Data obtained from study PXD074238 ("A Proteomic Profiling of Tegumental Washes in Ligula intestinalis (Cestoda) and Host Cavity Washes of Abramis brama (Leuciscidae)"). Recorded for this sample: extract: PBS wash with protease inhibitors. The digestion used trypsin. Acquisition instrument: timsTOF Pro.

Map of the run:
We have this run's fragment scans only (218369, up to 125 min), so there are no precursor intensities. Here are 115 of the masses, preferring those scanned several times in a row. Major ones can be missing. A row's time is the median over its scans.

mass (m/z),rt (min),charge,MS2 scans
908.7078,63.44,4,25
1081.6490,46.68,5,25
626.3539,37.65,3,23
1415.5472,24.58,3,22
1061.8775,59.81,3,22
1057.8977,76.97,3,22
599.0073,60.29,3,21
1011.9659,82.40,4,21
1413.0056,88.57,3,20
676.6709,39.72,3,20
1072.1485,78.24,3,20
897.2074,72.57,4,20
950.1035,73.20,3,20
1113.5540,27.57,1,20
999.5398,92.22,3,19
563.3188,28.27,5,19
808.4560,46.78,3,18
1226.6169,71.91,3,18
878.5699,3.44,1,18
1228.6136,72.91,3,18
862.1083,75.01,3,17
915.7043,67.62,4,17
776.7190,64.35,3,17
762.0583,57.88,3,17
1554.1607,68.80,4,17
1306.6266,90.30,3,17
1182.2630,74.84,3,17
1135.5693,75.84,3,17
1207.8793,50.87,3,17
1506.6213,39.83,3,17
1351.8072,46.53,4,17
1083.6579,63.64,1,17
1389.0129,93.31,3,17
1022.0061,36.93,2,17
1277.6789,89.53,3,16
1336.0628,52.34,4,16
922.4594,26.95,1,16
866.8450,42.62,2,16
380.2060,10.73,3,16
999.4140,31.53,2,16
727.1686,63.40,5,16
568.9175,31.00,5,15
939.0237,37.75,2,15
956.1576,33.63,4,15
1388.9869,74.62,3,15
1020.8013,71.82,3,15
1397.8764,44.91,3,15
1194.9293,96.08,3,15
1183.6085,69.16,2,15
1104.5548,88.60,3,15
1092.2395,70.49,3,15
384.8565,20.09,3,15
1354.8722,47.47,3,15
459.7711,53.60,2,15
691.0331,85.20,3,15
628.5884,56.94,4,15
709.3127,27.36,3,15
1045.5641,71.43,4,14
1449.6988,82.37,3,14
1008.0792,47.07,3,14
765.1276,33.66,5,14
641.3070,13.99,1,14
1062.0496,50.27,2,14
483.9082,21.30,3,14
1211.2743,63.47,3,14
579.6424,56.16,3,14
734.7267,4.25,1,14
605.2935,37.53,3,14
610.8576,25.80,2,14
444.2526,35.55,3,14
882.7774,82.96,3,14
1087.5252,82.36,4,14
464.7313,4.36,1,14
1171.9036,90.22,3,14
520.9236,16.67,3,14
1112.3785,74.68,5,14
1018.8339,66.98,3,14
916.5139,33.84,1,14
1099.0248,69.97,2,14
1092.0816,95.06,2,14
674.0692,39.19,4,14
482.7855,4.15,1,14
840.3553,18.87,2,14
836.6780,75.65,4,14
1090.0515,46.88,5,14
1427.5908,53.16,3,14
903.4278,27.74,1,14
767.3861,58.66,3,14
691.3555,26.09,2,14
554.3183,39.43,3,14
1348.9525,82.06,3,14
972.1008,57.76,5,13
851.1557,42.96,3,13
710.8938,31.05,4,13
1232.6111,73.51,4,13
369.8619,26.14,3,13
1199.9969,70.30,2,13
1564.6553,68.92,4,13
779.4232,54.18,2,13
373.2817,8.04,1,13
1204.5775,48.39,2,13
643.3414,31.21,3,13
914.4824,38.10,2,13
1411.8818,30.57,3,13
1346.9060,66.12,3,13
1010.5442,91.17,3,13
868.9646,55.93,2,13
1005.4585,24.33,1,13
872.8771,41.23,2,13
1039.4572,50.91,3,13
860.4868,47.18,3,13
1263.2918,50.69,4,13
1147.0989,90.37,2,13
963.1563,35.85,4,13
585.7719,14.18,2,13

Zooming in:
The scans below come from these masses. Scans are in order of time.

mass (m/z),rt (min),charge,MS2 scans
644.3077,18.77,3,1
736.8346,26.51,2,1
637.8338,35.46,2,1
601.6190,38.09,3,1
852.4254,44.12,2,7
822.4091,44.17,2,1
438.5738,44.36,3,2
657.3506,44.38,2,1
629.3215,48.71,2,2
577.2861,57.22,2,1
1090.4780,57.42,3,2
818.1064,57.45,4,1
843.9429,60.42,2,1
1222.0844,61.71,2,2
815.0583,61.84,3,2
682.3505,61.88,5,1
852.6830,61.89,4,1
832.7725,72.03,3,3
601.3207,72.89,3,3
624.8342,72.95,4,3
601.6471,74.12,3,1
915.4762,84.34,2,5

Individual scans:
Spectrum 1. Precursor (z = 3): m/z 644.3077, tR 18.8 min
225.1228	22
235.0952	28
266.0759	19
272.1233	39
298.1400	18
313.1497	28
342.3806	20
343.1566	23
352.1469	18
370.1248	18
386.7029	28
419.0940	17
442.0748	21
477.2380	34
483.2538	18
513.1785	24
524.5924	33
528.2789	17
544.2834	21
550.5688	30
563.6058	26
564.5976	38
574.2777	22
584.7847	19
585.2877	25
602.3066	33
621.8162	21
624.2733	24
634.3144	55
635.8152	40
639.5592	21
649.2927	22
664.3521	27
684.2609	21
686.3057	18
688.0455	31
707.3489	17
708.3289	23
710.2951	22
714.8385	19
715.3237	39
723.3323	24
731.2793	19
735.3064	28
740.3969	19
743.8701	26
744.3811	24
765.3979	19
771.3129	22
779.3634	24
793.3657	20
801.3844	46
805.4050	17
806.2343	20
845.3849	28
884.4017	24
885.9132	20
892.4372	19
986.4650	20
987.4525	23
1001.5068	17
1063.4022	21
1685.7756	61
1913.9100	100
Explained peaks: none
Leading candidate: no confident match

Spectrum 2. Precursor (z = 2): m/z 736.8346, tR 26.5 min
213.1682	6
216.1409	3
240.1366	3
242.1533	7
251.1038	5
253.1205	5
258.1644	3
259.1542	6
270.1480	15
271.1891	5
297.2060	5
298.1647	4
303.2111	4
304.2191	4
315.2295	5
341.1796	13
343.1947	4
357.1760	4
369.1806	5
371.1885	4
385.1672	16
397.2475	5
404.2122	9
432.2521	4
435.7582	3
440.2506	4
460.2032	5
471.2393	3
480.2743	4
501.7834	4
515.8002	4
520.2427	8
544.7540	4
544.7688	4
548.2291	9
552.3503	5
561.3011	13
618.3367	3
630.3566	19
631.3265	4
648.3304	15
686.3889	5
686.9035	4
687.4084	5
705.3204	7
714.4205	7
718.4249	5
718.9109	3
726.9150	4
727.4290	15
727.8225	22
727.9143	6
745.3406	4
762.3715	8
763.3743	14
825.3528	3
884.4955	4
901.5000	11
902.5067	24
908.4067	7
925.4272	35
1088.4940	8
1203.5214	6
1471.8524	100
Explained peaks: none
Leading candidate: unknown

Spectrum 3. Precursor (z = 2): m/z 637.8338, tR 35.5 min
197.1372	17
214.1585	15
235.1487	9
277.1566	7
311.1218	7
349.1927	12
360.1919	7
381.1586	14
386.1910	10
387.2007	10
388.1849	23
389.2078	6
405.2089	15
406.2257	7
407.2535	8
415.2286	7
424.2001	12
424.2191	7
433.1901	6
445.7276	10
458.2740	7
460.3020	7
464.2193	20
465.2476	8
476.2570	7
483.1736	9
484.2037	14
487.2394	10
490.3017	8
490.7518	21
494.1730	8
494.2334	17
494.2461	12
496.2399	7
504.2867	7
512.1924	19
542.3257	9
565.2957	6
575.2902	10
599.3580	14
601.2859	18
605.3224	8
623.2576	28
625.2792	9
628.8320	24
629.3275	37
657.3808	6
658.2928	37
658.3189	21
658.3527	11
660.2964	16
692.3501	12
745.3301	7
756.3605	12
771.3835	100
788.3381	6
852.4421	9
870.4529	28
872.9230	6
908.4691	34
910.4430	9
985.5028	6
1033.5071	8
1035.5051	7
Explained peaks:
- 349.1927: y3
- 464.2193: y4
- 601.2859: y5
- 658.2928: y6
- 771.3835: y7
- 386.1910: y7²⁺
- 870.4529: y8
- 1033.5071: y9
- 405.2089: b3
- 504.2867: b4
- 406.2257: b7²⁺
- 852.4421: y8-H2O
- 565.2957: y10-NH3²⁺
- 387.2007: b3-H2O
- 388.1849: b3-NH3
- 599.3580: b5-H2O
- 908.4691: b8-H2O
- 490.7518: b9-NH3²⁺
- 214.1585: a2
- 628.8320: precursor-H2O²⁺
- 629.3275: precursor-NH3²⁺
- 277.1566: int(LY)
Leading candidate: QLYVLGHDAMK, 0.99

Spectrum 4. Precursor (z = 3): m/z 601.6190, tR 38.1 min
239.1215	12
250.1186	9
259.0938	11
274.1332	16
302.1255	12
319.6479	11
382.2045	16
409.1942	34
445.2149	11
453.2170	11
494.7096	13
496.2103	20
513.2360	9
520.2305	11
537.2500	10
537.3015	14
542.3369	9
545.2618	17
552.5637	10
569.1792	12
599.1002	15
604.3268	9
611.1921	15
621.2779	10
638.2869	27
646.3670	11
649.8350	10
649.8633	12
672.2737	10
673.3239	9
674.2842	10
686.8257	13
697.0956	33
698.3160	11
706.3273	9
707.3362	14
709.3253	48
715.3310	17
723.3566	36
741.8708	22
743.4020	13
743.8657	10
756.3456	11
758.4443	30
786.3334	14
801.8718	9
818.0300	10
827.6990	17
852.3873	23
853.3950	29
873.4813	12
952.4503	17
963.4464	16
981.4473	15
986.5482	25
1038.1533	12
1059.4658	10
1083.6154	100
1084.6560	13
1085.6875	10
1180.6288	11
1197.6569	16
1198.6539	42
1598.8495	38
Explained peaks:
- 409.1942: y3
- 537.2500: y4
- 723.3566: y6
- 852.3873: y7
- 981.4473: y8
- 638.2869: b6
- 319.6479: b6²⁺
- 709.3253: b7
- 520.2305: y4-NH3
- 706.3273: y6-NH3
Leading candidate: AAHTQEALEESVQMMK, 0.90

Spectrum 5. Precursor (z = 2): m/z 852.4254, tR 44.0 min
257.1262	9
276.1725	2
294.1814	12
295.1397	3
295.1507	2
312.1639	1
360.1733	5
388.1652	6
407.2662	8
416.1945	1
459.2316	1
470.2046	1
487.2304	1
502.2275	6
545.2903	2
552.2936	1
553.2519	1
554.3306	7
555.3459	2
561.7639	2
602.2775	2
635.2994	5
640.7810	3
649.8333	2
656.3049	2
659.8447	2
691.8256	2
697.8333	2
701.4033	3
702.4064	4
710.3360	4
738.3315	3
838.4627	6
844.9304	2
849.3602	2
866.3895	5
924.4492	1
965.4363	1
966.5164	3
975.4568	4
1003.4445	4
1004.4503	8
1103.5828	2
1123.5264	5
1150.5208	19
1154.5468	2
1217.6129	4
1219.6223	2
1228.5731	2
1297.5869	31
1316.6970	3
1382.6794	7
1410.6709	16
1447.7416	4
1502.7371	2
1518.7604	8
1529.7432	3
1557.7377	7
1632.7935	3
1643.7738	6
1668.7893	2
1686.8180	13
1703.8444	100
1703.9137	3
Explained peaks:
- 294.1814: y2
- 407.2662: y3
- 554.3306: y4
- 701.4033: y5
- 838.4627: y6
- 1518.7604: y12
- 1632.7935: y13
- 866.3895: b8
- 1003.4445: b9
- 502.2275: b9²⁺
- 1150.5208: b10
- 1297.5869: b11
- 1410.6709: b12
- 1557.7377: b13
- 276.1725: y2-H2O
- 849.3602: b8-NH3
- 640.7810: b11-NH3²⁺
- 1382.6794: a12
- 1529.7432: a13
- 1703.8444: precursor
- 545.2903: int(HFFI)
Leading candidate: ANSM[Oxidation]IN[Ammonia-loss]HVHFFIFK, 0.60; else ANSMIN[Ammonia-loss]H[Oxidation]VHFFIFK, 0.05; else something unlisted, 0.35
Localization is not certain.

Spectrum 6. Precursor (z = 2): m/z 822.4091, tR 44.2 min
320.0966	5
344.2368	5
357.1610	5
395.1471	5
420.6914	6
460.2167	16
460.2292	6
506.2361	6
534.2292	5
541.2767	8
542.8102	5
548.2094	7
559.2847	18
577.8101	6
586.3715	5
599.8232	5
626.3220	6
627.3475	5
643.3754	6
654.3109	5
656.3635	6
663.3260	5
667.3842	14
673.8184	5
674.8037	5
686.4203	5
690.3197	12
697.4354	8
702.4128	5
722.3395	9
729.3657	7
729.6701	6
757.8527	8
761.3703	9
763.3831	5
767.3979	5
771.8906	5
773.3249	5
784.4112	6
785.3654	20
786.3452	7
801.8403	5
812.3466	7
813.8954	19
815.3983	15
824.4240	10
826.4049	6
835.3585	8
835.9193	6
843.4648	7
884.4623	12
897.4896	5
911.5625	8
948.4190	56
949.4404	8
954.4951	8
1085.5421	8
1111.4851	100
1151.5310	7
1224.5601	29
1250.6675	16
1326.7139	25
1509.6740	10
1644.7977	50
Explained peaks:
- 667.3842: y6
- 954.4951: y9
- 1085.5421: y10
- 460.2167: b4
- 559.2847: b5
- 690.3197: b6
- 541.2767: b5-H2O
- 813.8954: precursor-NH3²⁺
Leading candidate: SPFQVMATDQPVAPR, 0.85; else something unlisted, 0.15

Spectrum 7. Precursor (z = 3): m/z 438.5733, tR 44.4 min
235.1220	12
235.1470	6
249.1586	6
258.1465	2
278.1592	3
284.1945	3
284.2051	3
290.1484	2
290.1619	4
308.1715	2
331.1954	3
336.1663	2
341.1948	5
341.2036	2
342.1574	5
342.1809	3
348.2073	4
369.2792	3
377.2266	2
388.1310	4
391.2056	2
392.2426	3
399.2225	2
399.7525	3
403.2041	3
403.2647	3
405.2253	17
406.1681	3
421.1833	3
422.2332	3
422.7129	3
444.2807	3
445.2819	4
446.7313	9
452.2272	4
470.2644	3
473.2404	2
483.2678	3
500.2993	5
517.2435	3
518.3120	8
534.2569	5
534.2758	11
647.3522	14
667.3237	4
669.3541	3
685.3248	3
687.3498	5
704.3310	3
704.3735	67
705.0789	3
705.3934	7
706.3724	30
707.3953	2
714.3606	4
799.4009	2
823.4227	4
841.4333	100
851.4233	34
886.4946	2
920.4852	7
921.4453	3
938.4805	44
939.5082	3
Explained peaks:
- 290.1484: y2
- 421.1833: y3
- 534.2758: y4
- 647.3522: y5
- 704.3735: y6
- 841.4333: y7
- 938.4805: y8
- 517.2435: y4-NH3
- 687.3498: y6-NH3
- 823.4227: y7-H2O
- 920.4852: y8-H2O
- 921.4453: y8-NH3
- 235.1470: a2
- 284.1945: int(GLI)
- 308.1715: int(HGL)
- 405.2253: int(IPHG)
- 473.2404: int(LIMD)
Leading candidate: VYIPHGLIMDR, 0.99

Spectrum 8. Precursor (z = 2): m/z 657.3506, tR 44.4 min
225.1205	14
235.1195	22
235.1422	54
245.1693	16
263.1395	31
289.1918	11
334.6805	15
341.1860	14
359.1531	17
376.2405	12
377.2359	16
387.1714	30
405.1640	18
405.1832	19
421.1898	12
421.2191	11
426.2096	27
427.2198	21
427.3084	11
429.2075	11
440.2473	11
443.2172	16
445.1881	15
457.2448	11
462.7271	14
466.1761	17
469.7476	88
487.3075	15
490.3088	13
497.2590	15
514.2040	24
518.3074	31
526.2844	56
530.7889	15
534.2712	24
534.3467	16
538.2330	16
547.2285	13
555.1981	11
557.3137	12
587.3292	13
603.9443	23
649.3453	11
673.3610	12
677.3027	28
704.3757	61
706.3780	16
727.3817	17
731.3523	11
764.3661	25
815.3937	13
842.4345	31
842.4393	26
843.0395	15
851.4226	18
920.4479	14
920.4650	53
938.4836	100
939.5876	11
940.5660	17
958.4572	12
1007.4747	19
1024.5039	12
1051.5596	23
Same neutral mass as scan 7, in a different charge state and at about the same time. Shared peaks include scan 7's y3, y4, y6 and y8.
Explained peaks:
- 421.1898: y3
- 534.2712: y4
- 704.3757: y6
- 421.2191: y7²⁺
- 938.4836: y8
- 469.7476: y8²⁺
- 1051.5596: y9
- 526.2844: y9²⁺
- 263.1395: b2
- 920.4650: y8-H2O
- 649.3453: b6-H2O
- 235.1422: a2
- 518.3074: int(PHGLI)
Leading candidate: VYIPHGLIMDR, 0.98

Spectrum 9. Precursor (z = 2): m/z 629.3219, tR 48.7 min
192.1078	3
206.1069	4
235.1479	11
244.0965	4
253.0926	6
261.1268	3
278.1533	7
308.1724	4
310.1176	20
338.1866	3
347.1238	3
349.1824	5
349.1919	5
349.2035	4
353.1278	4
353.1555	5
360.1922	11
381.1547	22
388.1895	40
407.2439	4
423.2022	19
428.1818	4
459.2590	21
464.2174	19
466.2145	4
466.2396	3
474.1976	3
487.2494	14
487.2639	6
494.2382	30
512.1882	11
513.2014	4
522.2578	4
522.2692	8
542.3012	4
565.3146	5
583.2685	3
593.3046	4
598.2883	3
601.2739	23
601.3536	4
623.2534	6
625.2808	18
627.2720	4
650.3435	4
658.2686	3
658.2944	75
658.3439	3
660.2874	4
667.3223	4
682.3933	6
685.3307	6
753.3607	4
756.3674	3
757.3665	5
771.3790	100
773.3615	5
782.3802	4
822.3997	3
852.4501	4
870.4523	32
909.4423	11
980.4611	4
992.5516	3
Compared with scan 3, the neutral mass is about 17.02 Da lighter. Recurring here: that scan's y3, y4, y5, y6, y7 and y8. Moved by the same mass: scan 3's b3 to 388.1895.
Explained peaks:
- 278.1533: y2
- 349.1919: y3
- 464.2174: y4
- 601.2739: y5
- 658.2944: y6
- 771.3790: y7
- 870.4523: y8
- 388.1895: b3
- 487.2494: b4
- 909.4423: b8
- 261.1268: y2-NH3
- 583.2685: y5-H2O
- 753.3607: y7-H2O
- 852.4501: y8-H2O
- 360.1922: a3
- 459.2590: a4
- 253.0926: int(HD)
- 308.1724: int(LGH)
Leading candidate: [Gln->pyro-Glu]-QLYVLGHDAMK, 0.99

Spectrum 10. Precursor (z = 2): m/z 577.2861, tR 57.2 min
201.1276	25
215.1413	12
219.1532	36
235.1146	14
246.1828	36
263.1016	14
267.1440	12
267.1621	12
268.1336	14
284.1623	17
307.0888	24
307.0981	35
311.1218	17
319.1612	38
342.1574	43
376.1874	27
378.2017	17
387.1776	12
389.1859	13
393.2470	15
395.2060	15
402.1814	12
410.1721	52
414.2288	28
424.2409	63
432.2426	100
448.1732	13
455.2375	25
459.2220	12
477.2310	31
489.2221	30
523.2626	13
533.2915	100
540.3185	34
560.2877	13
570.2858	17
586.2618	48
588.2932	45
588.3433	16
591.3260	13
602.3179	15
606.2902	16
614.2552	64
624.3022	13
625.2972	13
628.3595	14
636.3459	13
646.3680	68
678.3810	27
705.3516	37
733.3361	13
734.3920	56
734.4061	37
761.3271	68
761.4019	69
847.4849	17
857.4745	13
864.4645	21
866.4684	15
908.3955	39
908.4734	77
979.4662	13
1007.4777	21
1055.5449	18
Explained peaks:
- 246.1828: y2
- 393.2470: y3
- 540.3185: y4
- 734.3920: y6
- 847.4849: y7
- 424.2409: y7²⁺
- 307.0888: b2
- 614.2552: b5
- 761.3271: b6
- 908.3955: b7
- 1007.4777: b8
- 586.2618: a5
- 733.3361: a6
- 979.4662: a8
- 342.1574: int(GHF)
- 455.2375: int(LGHF)
- 489.2221: int(GHFF)
Leading candidate: [Formyl]-YDLGHFFVK, 0.75; else something unlisted, 0.25

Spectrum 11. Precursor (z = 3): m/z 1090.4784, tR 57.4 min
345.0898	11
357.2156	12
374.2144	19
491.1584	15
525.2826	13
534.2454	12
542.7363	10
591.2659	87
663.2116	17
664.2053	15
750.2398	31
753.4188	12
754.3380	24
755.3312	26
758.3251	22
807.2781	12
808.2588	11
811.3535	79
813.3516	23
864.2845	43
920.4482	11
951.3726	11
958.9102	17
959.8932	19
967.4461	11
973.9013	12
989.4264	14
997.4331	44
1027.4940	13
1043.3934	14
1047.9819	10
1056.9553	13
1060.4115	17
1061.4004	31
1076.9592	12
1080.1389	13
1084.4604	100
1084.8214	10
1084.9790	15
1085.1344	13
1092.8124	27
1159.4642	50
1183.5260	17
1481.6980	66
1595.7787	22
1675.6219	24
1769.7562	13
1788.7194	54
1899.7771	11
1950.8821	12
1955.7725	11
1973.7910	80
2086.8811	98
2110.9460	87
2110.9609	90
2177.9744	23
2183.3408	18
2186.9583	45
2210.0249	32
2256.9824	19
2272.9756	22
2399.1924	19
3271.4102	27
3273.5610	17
Explained peaks:
- 374.2144: y3
- 534.2454: y4
- 591.2659: y5
- 754.3380: y6
- 811.3535: y7
- 997.4331: y8
- 1084.4604: y9
- 542.7363: y9²⁺
- 1183.5260: y10
- 1481.6980: y13
- 2110.9609: y18
- 2210.0249: y19
- 491.1584: b4
- 663.2116: b6
- 750.2398: b7
- 864.2845: b9
- 1060.4115: b11
- 1159.4642: b12
- 1675.6219: b16
- 1788.7194: b17
- 1973.7910: b19
- 2086.8811: b20
- 2272.9756: b22
- 967.4461: y17-NH3²⁺
- 345.0898: b3-H2O
- 1043.3934: b11-NH3
- 1899.7771: b18-NH3
- 1955.7725: b19-H2O
- 1084.8214: precursor-NH3³⁺
- 357.2156: int(GIVS)
Leading candidate: DSC[Carbamidomethyl]QGDSGGPVVC[Carbamidomethyl]NNQLQGIVSWGYGC[Carbamidomethyl]AQR, 0.99

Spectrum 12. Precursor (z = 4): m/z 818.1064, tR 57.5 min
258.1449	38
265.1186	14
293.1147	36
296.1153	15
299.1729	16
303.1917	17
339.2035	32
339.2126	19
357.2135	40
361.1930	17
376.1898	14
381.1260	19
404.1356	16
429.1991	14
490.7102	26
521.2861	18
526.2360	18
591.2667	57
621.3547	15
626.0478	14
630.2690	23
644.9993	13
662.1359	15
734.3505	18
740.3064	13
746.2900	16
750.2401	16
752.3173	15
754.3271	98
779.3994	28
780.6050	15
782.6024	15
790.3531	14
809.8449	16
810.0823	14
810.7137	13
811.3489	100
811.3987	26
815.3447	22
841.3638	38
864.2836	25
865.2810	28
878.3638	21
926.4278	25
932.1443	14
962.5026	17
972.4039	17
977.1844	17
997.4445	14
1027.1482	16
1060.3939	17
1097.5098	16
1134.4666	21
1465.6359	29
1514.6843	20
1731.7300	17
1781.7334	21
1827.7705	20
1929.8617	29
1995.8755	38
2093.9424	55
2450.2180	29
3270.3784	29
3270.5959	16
Same neutral mass as scan 11, at another charge and at about the same time. Recurring here: scan 11's b7, b9, b11, y5, y6, y7 and y8.
Explained peaks:
- 591.2667: y5
- 754.3271: y6
- 811.3489: y7
- 997.4445: y8
- 750.2401: b7
- 864.2836: b9
- 1060.3939: b11
- 490.7102: y8-NH3²⁺
- 2093.9424: y18-NH3
- 299.1729: int(LQG)
- 357.2135: int(GIVS)
- 865.2810: b9 iso1
Leading candidate: DSC[Carbamidomethyl]QGDSGGPVVC[Carbamidomethyl]NNQLQGIVSWGYGC[Carbamidomethyl]AQR, 0.60; else something unlisted, 0.40

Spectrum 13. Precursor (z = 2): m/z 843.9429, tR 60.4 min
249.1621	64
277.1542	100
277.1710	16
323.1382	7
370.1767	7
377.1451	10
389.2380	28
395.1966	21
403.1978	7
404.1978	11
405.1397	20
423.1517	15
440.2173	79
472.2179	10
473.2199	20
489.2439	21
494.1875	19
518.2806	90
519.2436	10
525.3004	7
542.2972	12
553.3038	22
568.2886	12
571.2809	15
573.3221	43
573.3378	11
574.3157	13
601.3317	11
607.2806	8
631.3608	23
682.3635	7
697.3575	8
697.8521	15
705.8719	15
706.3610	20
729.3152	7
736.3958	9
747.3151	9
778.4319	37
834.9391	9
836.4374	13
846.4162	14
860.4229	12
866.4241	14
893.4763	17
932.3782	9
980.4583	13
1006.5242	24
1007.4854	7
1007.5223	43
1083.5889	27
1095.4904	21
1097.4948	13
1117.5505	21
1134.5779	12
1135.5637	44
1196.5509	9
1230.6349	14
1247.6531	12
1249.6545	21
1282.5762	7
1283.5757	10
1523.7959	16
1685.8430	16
Explained peaks:
- 389.2380: y3
- 518.2806: y4
- 631.3608: y5
- 778.4319: y6
- 1006.5242: y8
- 1134.5779: y9
- 1247.6531: y10
- 705.8719: y11²⁺
- 1523.7959: y12
- 277.1542: b2
- 440.2173: b3
- 553.3038: b4
- 1117.5505: y9-NH3
- 1230.6349: y10-NH3
- 697.3575: y11-NH3²⁺
- 249.1621: a2
- 834.9391: precursor-H2O²⁺
- 489.2439: int(NNFI)
- 519.2436: int(FIEE)
Leading candidate: YLYLQNNFIEEIK, 0.99

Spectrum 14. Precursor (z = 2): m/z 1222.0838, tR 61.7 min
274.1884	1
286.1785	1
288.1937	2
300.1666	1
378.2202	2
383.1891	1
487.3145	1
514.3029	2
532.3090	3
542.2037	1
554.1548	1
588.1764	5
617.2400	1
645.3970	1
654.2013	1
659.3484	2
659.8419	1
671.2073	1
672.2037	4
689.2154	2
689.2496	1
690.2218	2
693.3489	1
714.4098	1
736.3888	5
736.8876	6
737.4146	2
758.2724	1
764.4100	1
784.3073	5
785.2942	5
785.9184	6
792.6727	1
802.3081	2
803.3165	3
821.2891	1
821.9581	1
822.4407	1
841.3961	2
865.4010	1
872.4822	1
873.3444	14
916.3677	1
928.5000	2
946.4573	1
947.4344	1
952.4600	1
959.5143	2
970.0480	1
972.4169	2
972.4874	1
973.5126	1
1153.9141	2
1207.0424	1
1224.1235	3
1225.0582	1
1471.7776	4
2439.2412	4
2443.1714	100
Explained peaks:
- 274.1884: y2
- 659.3484: y11²⁺
- 1471.7776: y13
- 736.3888: y13²⁺
- 785.9184: y14²⁺
- 928.5000: y17²⁺
- 588.1764: b4
- 689.2154: b5
- 802.3081: b6
- 873.3444: b7
- 972.4169: b8
- 671.2073: b5-H2O
- 784.3073: b6-H2O
- 2443.1714: precursor
- 286.1785: int(TIA)
- 736.8876: y13²⁺ iso1
Leading candidate: C[Pyro-carbamidomethyl]EEWTIAVPGPPHDLQVQEVR, 0.35; else something unlisted, 0.65

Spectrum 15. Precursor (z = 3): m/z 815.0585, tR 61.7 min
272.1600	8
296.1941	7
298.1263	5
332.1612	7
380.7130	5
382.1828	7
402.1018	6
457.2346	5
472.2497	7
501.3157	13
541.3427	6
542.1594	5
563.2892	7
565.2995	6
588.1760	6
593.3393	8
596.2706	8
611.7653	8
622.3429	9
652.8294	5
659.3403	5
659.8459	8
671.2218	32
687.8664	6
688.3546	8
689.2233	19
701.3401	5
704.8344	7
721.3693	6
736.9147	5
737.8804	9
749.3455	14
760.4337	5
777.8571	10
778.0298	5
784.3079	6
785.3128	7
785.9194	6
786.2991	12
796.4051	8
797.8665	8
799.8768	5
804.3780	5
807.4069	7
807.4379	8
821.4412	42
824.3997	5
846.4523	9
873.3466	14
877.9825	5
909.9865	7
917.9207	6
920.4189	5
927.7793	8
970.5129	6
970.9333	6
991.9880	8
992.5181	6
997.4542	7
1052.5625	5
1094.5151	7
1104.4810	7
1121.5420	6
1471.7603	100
Explained peaks:
- 659.3403: y11²⁺
- 687.8664: y12²⁺
- 1471.7603: y13
- 785.9194: y14²⁺
- 821.4412: y15²⁺
- 877.9825: y16²⁺
- 402.1018: b3
- 588.1760: b4
- 689.2233: b5
- 873.3466: b7
- 671.2218: b5-H2O
- 784.3079: b6-H2O
- 659.8459: y11²⁺ iso1
Leading candidate: C[Pyro-carbamidomethyl]EEWTIAVPGPPHDLQVQEVR, 0.40; else something unlisted, 0.60

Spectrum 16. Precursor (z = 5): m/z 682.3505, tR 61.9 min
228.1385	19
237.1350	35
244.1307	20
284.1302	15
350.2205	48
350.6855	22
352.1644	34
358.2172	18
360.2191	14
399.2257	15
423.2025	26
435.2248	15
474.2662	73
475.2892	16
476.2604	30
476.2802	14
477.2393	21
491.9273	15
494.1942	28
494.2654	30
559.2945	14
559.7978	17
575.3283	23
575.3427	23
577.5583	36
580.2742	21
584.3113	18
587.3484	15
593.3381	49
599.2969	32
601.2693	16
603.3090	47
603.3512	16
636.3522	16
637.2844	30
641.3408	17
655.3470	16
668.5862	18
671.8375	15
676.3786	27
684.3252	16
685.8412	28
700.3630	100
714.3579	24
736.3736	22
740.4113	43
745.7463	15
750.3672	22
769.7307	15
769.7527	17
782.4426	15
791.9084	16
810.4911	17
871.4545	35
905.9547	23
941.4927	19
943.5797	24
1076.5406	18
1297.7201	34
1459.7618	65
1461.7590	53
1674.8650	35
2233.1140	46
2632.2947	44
Explained peaks:
- 474.2662: y4
- 603.3090: y5
- 700.3630: y6
- 350.6855: y6²⁺
- 1076.5406: y10
- 714.3579: y13²⁺
- 237.1350: b2
- 350.2205: b3
- 494.2654: b5
- 593.3381: b6
- 740.4113: b7
- 871.4545: b8
- 791.9084: b15²⁺
- 476.2604: b5-H2O
- 575.3283: b6-H2O
- 244.1307: int(GSV)
- 352.1644: int(DVH)
- 399.2257: int(LGID)
Leading candidate: VHLGSVFMPHGLGHLLGIDVHDVGGYPEGVE[Methyl]R, 0.35; else something unlisted, 0.65

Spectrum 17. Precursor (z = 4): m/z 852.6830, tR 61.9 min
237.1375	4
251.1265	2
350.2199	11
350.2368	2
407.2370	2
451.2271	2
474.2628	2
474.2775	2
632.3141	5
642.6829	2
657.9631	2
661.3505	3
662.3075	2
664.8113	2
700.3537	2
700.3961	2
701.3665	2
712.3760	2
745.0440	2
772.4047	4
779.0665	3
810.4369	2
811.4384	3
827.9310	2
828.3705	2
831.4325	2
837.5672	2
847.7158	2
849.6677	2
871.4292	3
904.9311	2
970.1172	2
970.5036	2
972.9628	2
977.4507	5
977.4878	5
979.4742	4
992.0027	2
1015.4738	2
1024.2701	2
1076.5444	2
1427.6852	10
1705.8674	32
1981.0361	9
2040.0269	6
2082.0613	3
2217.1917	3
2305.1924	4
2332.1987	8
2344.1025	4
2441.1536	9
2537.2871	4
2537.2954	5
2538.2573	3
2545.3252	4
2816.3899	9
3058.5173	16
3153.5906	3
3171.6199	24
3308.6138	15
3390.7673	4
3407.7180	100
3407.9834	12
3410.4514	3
Explained peaks:
- 474.2628: y4
- 700.3537: y6
- 977.4507: y9
- 1076.5444: y10
- 664.8113: y12²⁺
- 1427.6852: y13
- 2537.2871: y24
- 3058.5173: y29
- 3171.6199: y30
- 3308.6138: y31
- 237.1375: b2
- 350.2199: b3
- 407.2370: b4
- 1981.0361: b19
- 2217.1917: b21
- 2332.1987: b22
- 2545.3252: b25
- 904.9311: y17-NH3²⁺
- 3153.5906: y30-H2O
- 3407.7180: precursor
- 451.2271: int(VHDV)
Leading candidate: VHLGSVFMPHGLGHLLGIDVHDVGGYPEGVE[Methyl]R, 0.30; else something unlisted, 0.70

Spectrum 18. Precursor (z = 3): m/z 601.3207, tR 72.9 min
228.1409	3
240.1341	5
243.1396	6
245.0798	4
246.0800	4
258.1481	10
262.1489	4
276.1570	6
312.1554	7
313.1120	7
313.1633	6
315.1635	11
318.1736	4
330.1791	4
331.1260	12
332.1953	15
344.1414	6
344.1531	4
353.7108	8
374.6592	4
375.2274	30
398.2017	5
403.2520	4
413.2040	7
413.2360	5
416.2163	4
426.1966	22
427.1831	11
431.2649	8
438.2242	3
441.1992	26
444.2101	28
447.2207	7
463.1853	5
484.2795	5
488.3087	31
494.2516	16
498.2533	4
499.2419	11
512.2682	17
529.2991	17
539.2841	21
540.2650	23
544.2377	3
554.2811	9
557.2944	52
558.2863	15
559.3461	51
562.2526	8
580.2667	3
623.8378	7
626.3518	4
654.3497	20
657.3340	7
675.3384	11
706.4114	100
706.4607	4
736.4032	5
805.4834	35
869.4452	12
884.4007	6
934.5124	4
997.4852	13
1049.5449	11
Explained peaks:
- 276.1570: y2
- 375.2274: y3
- 488.3087: y4
- 559.3461: y5
- 706.4114: y6
- 353.7108: y6²⁺
- 805.4834: y7
- 403.2520: y7²⁺
- 934.5124: y8
- 1049.5449: y9
- 315.1635: b3
- 444.2101: b4
- 557.2944: b5
- 654.3497: b6
- 997.4852: b9
- 258.1481: y2-H2O
- 426.1966: b4-H2O
- 427.1831: b4-NH3
- 539.2841: b5-H2O
- 540.2650: b5-NH3
- 416.2163: a4
- 529.2991: a5
- 626.3518: a6
- 312.1554: int(PVD)
- 313.1120: int(NSE-H2O)
- 331.1260: int(NSE)
- 332.1953: int(FAI)
- 431.2649: int(VFAI)
- 441.1992: int(PVDE)
Leading candidate: INSELPVDEVFAIVEK, 0.99

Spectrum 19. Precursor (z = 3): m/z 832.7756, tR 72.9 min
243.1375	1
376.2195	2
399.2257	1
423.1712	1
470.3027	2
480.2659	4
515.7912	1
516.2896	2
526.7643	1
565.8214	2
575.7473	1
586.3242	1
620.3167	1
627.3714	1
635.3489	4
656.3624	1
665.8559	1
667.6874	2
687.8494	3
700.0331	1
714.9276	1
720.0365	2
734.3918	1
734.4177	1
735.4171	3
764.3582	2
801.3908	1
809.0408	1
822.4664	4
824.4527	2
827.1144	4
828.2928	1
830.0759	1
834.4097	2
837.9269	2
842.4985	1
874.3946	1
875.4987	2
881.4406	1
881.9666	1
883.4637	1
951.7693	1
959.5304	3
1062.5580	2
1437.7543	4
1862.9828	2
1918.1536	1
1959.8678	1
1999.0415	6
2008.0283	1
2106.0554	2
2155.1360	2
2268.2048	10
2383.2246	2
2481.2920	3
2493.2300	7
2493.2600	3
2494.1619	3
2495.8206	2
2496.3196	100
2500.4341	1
Explained peaks:
- 376.2195: y4
- 822.4664: y8
- 959.5304: y9
- 480.2659: y9²⁺
- 515.7912: y10²⁺
- 665.8559: y13²⁺
- 824.4527: y16²⁺
- 881.9666: y17²⁺
- 1999.0415: y19
- 2155.1360: y21
- 2268.2048: y22
- 2383.2246: y23
- 399.2257: b4
- 635.3489: b6
- 734.4177: b7
- 837.9269: b16²⁺
- 881.4406: b17²⁺
- 2008.0283: b19
- 827.1144: precursor-NH3³⁺
- 2496.3196: precursor
Leading candidate: IDLGVHVDGFISNVAHSFVIGATK, 0.99

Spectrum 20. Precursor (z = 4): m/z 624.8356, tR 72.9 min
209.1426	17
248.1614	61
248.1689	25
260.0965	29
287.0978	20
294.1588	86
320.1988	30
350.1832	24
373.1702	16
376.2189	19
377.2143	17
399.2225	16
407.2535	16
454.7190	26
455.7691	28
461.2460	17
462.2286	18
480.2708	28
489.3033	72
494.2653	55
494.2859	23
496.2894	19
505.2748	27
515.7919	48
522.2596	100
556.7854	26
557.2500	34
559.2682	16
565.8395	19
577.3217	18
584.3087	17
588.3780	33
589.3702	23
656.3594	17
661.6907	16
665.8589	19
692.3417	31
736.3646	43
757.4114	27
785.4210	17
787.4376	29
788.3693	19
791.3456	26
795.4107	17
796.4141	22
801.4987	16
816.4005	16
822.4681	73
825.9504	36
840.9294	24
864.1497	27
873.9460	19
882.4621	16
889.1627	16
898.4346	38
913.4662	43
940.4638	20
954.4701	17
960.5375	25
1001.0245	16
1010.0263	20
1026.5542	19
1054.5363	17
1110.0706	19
The same neutral mass as scan 19, in a different charge state and at about the same time. Recurring here: that scan's b4, y4, y8, y9²⁺, y10²⁺ and y13²⁺.
Explained peaks:
- 248.1614: y2
- 376.2189: y4
- 489.3033: y5
- 588.3780: y6
- 822.4681: y8
- 480.2708: y9²⁺
- 515.7919: y10²⁺
- 377.2143: y11³⁺
- 665.8589: y13²⁺
- 399.2225: b4
- 787.4376: y15-NH3²⁺
- 294.1588: int(GVH)
Leading candidate: IDLGVHVDGFISNVAHSFVIGATK, 0.90

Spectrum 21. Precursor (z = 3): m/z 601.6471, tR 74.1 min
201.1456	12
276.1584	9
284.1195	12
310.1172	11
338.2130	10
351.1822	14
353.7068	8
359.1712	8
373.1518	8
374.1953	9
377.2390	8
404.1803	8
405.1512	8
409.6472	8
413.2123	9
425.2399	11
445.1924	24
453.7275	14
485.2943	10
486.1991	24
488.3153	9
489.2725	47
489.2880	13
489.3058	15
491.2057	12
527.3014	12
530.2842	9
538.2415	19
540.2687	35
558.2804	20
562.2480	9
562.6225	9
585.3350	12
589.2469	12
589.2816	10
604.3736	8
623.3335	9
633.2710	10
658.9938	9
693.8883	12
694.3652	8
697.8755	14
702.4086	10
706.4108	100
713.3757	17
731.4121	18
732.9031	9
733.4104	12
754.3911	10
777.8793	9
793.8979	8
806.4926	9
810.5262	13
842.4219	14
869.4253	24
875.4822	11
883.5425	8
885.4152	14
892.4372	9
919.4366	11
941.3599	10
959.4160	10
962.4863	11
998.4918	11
Relative to scan 18, this peptide measures about 0.98 Da heavier. Shared peaks include that scan's y2, y4, y6 and y6²⁺. Moved by the same mass: that scan's b4 to 445.1924, b5 to 558.2804.
Explained peaks:
- 276.1584: y2
- 488.3153: y4
- 706.4108: y6
- 353.7068: y6²⁺
- 623.3335: y11²⁺
- 445.1924: b4
- 558.2804: b5
- 754.3911: b7
- 869.4253: b8
- 540.2687: b5-H2O
- 530.2842: a5
- 425.2399: int(LPVD)
Leading candidate: IN[Deamidated]SELPVDEVFAIVEK, 0.55; else something unlisted, 0.45

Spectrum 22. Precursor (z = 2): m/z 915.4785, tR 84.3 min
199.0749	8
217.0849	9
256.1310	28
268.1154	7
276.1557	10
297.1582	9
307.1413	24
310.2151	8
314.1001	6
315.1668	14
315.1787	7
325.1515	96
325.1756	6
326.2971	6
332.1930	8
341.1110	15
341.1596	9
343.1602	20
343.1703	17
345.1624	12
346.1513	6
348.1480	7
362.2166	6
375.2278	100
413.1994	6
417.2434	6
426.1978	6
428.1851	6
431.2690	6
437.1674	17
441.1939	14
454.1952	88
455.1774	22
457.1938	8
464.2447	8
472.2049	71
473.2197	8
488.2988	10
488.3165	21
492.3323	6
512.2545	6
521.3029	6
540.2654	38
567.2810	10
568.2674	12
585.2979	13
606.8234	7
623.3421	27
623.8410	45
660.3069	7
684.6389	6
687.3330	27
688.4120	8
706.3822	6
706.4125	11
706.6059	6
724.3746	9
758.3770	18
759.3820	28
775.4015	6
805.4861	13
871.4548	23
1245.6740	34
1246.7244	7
Relative to scan 18, the neutral mass is about 28.00 Da heavier. The peaks in common include that scan's y2, y3, y4, y6 and y7. Shifted by that mass: that scan's b3 to 343.1602, b4 to 472.2049, b5 to 585.2979.
Explained peaks:
- 276.1557: y2
- 375.2278: y3
- 488.3165: y4
- 706.4125: y6
- 805.4861: y7
- 1245.6740: y11
- 623.3421: y11²⁺
- 256.1310: b2
- 343.1602: b3
- 472.2049: b4
- 585.2979: b5
- 688.4120: y6-H2O
- 325.1515: b3-H2O
- 454.1952: b4-H2O
- 455.1774: b4-NH3
- 567.2810: b5-H2O
- 568.2674: b5-NH3
- 315.1668: a3
- 217.0849: int(SE)
- 310.2151: int(LPV)
- 431.2690: int(VFAI)
- 540.2654: int(PVDEV)
- 687.3330: int(PVDEVF)
Leading candidate: [Formyl]-INSELPVDEVFAIVEK, 0.90

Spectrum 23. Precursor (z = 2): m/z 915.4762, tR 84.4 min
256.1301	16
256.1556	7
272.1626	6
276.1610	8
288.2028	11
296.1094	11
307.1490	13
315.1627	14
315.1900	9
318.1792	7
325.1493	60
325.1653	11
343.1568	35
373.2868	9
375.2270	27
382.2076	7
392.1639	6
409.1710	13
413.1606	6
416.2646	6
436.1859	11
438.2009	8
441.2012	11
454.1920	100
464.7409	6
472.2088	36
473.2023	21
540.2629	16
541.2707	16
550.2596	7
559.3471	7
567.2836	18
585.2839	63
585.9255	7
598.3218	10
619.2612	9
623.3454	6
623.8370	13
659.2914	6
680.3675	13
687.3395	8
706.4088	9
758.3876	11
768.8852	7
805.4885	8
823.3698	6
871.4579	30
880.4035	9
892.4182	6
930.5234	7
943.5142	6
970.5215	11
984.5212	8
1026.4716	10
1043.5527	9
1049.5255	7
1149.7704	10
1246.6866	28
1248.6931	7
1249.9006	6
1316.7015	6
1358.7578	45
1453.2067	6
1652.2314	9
Same precursor as scan 22 and at about the same time. Shared peaks include that scan's b2, b3, b4, b5, y3, y6, y7 and y11²⁺.
Explained peaks:
- 375.2270: y3
- 559.3471: y5
- 706.4088: y6
- 805.4885: y7
- 623.3454: y11²⁺
- 1358.7578: y12
- 256.1301: b2
- 343.1568: b3
- 472.2088: b4
- 585.2839: b5
- 325.1493: b3-H2O
- 454.1920: b4-H2O
- 567.2836: b5-H2O
- 315.1627: a3
- 441.2012: int(PVDE)
- 687.3395: int(PVDEVF)
Leading candidate: [Formyl]-INSELPVDEVFAIVEK, 0.90

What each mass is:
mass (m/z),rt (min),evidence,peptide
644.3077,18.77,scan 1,unknown
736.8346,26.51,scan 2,unknown
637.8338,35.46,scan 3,QLYVLGHDAMK
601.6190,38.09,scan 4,AAHTQEALEESVQMMK
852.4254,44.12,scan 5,ANSM[Oxidation]IN[Ammonia-loss]HVHFFIFK (uncertain)
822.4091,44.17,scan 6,SPFQVMATDQPVAPR
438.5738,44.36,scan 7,VYIPHGLIMDR
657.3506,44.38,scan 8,VYIPHGLIMDR
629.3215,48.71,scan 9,[Gln->pyro-Glu]-QLYVLGHDAMK
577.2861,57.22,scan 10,[Formyl]-YDLGHFFVK (uncertain)
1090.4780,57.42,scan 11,DSC[Carbamidomethyl]QGDSGGPVVC[Carbamidomethyl]NNQLQGIVSWGYGC[Carbamidomethyl]AQR
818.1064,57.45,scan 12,DSC[Carbamidomethyl]QGDSGGPVVC[Carbamidomethyl]NNQLQGIVSWGYGC[Carbamidomethyl]AQR (uncertain)
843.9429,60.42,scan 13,YLYLQNNFIEEIK
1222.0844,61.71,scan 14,C[Pyro-carbamidomethyl]EEWTIAVPGPPHDLQVQEVR (only a guess)
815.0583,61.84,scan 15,C[Pyro-carbamidomethyl]EEWTIAVPGPPHDLQVQEVR (only a guess)
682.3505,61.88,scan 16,VHLGSVFMPHGLGHLLGIDVHDVGGYPEGVE[Methyl]R (only a guess)
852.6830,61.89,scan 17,VHLGSVFMPHGLGHLLGIDVHDVGGYPEGVE[Methyl]R (only a guess)
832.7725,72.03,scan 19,IDLGVHVDGFISNVAHSFVIGATK
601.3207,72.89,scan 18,INSELPVDEVFAIVEK
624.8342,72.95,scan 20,IDLGVHVDGFISNVAHSFVIGATK
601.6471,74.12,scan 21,IN[Deamidated]SELPVDEVFAIVEK (uncertain)
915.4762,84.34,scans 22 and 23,[Formyl]-INSELPVDEVFAIVEK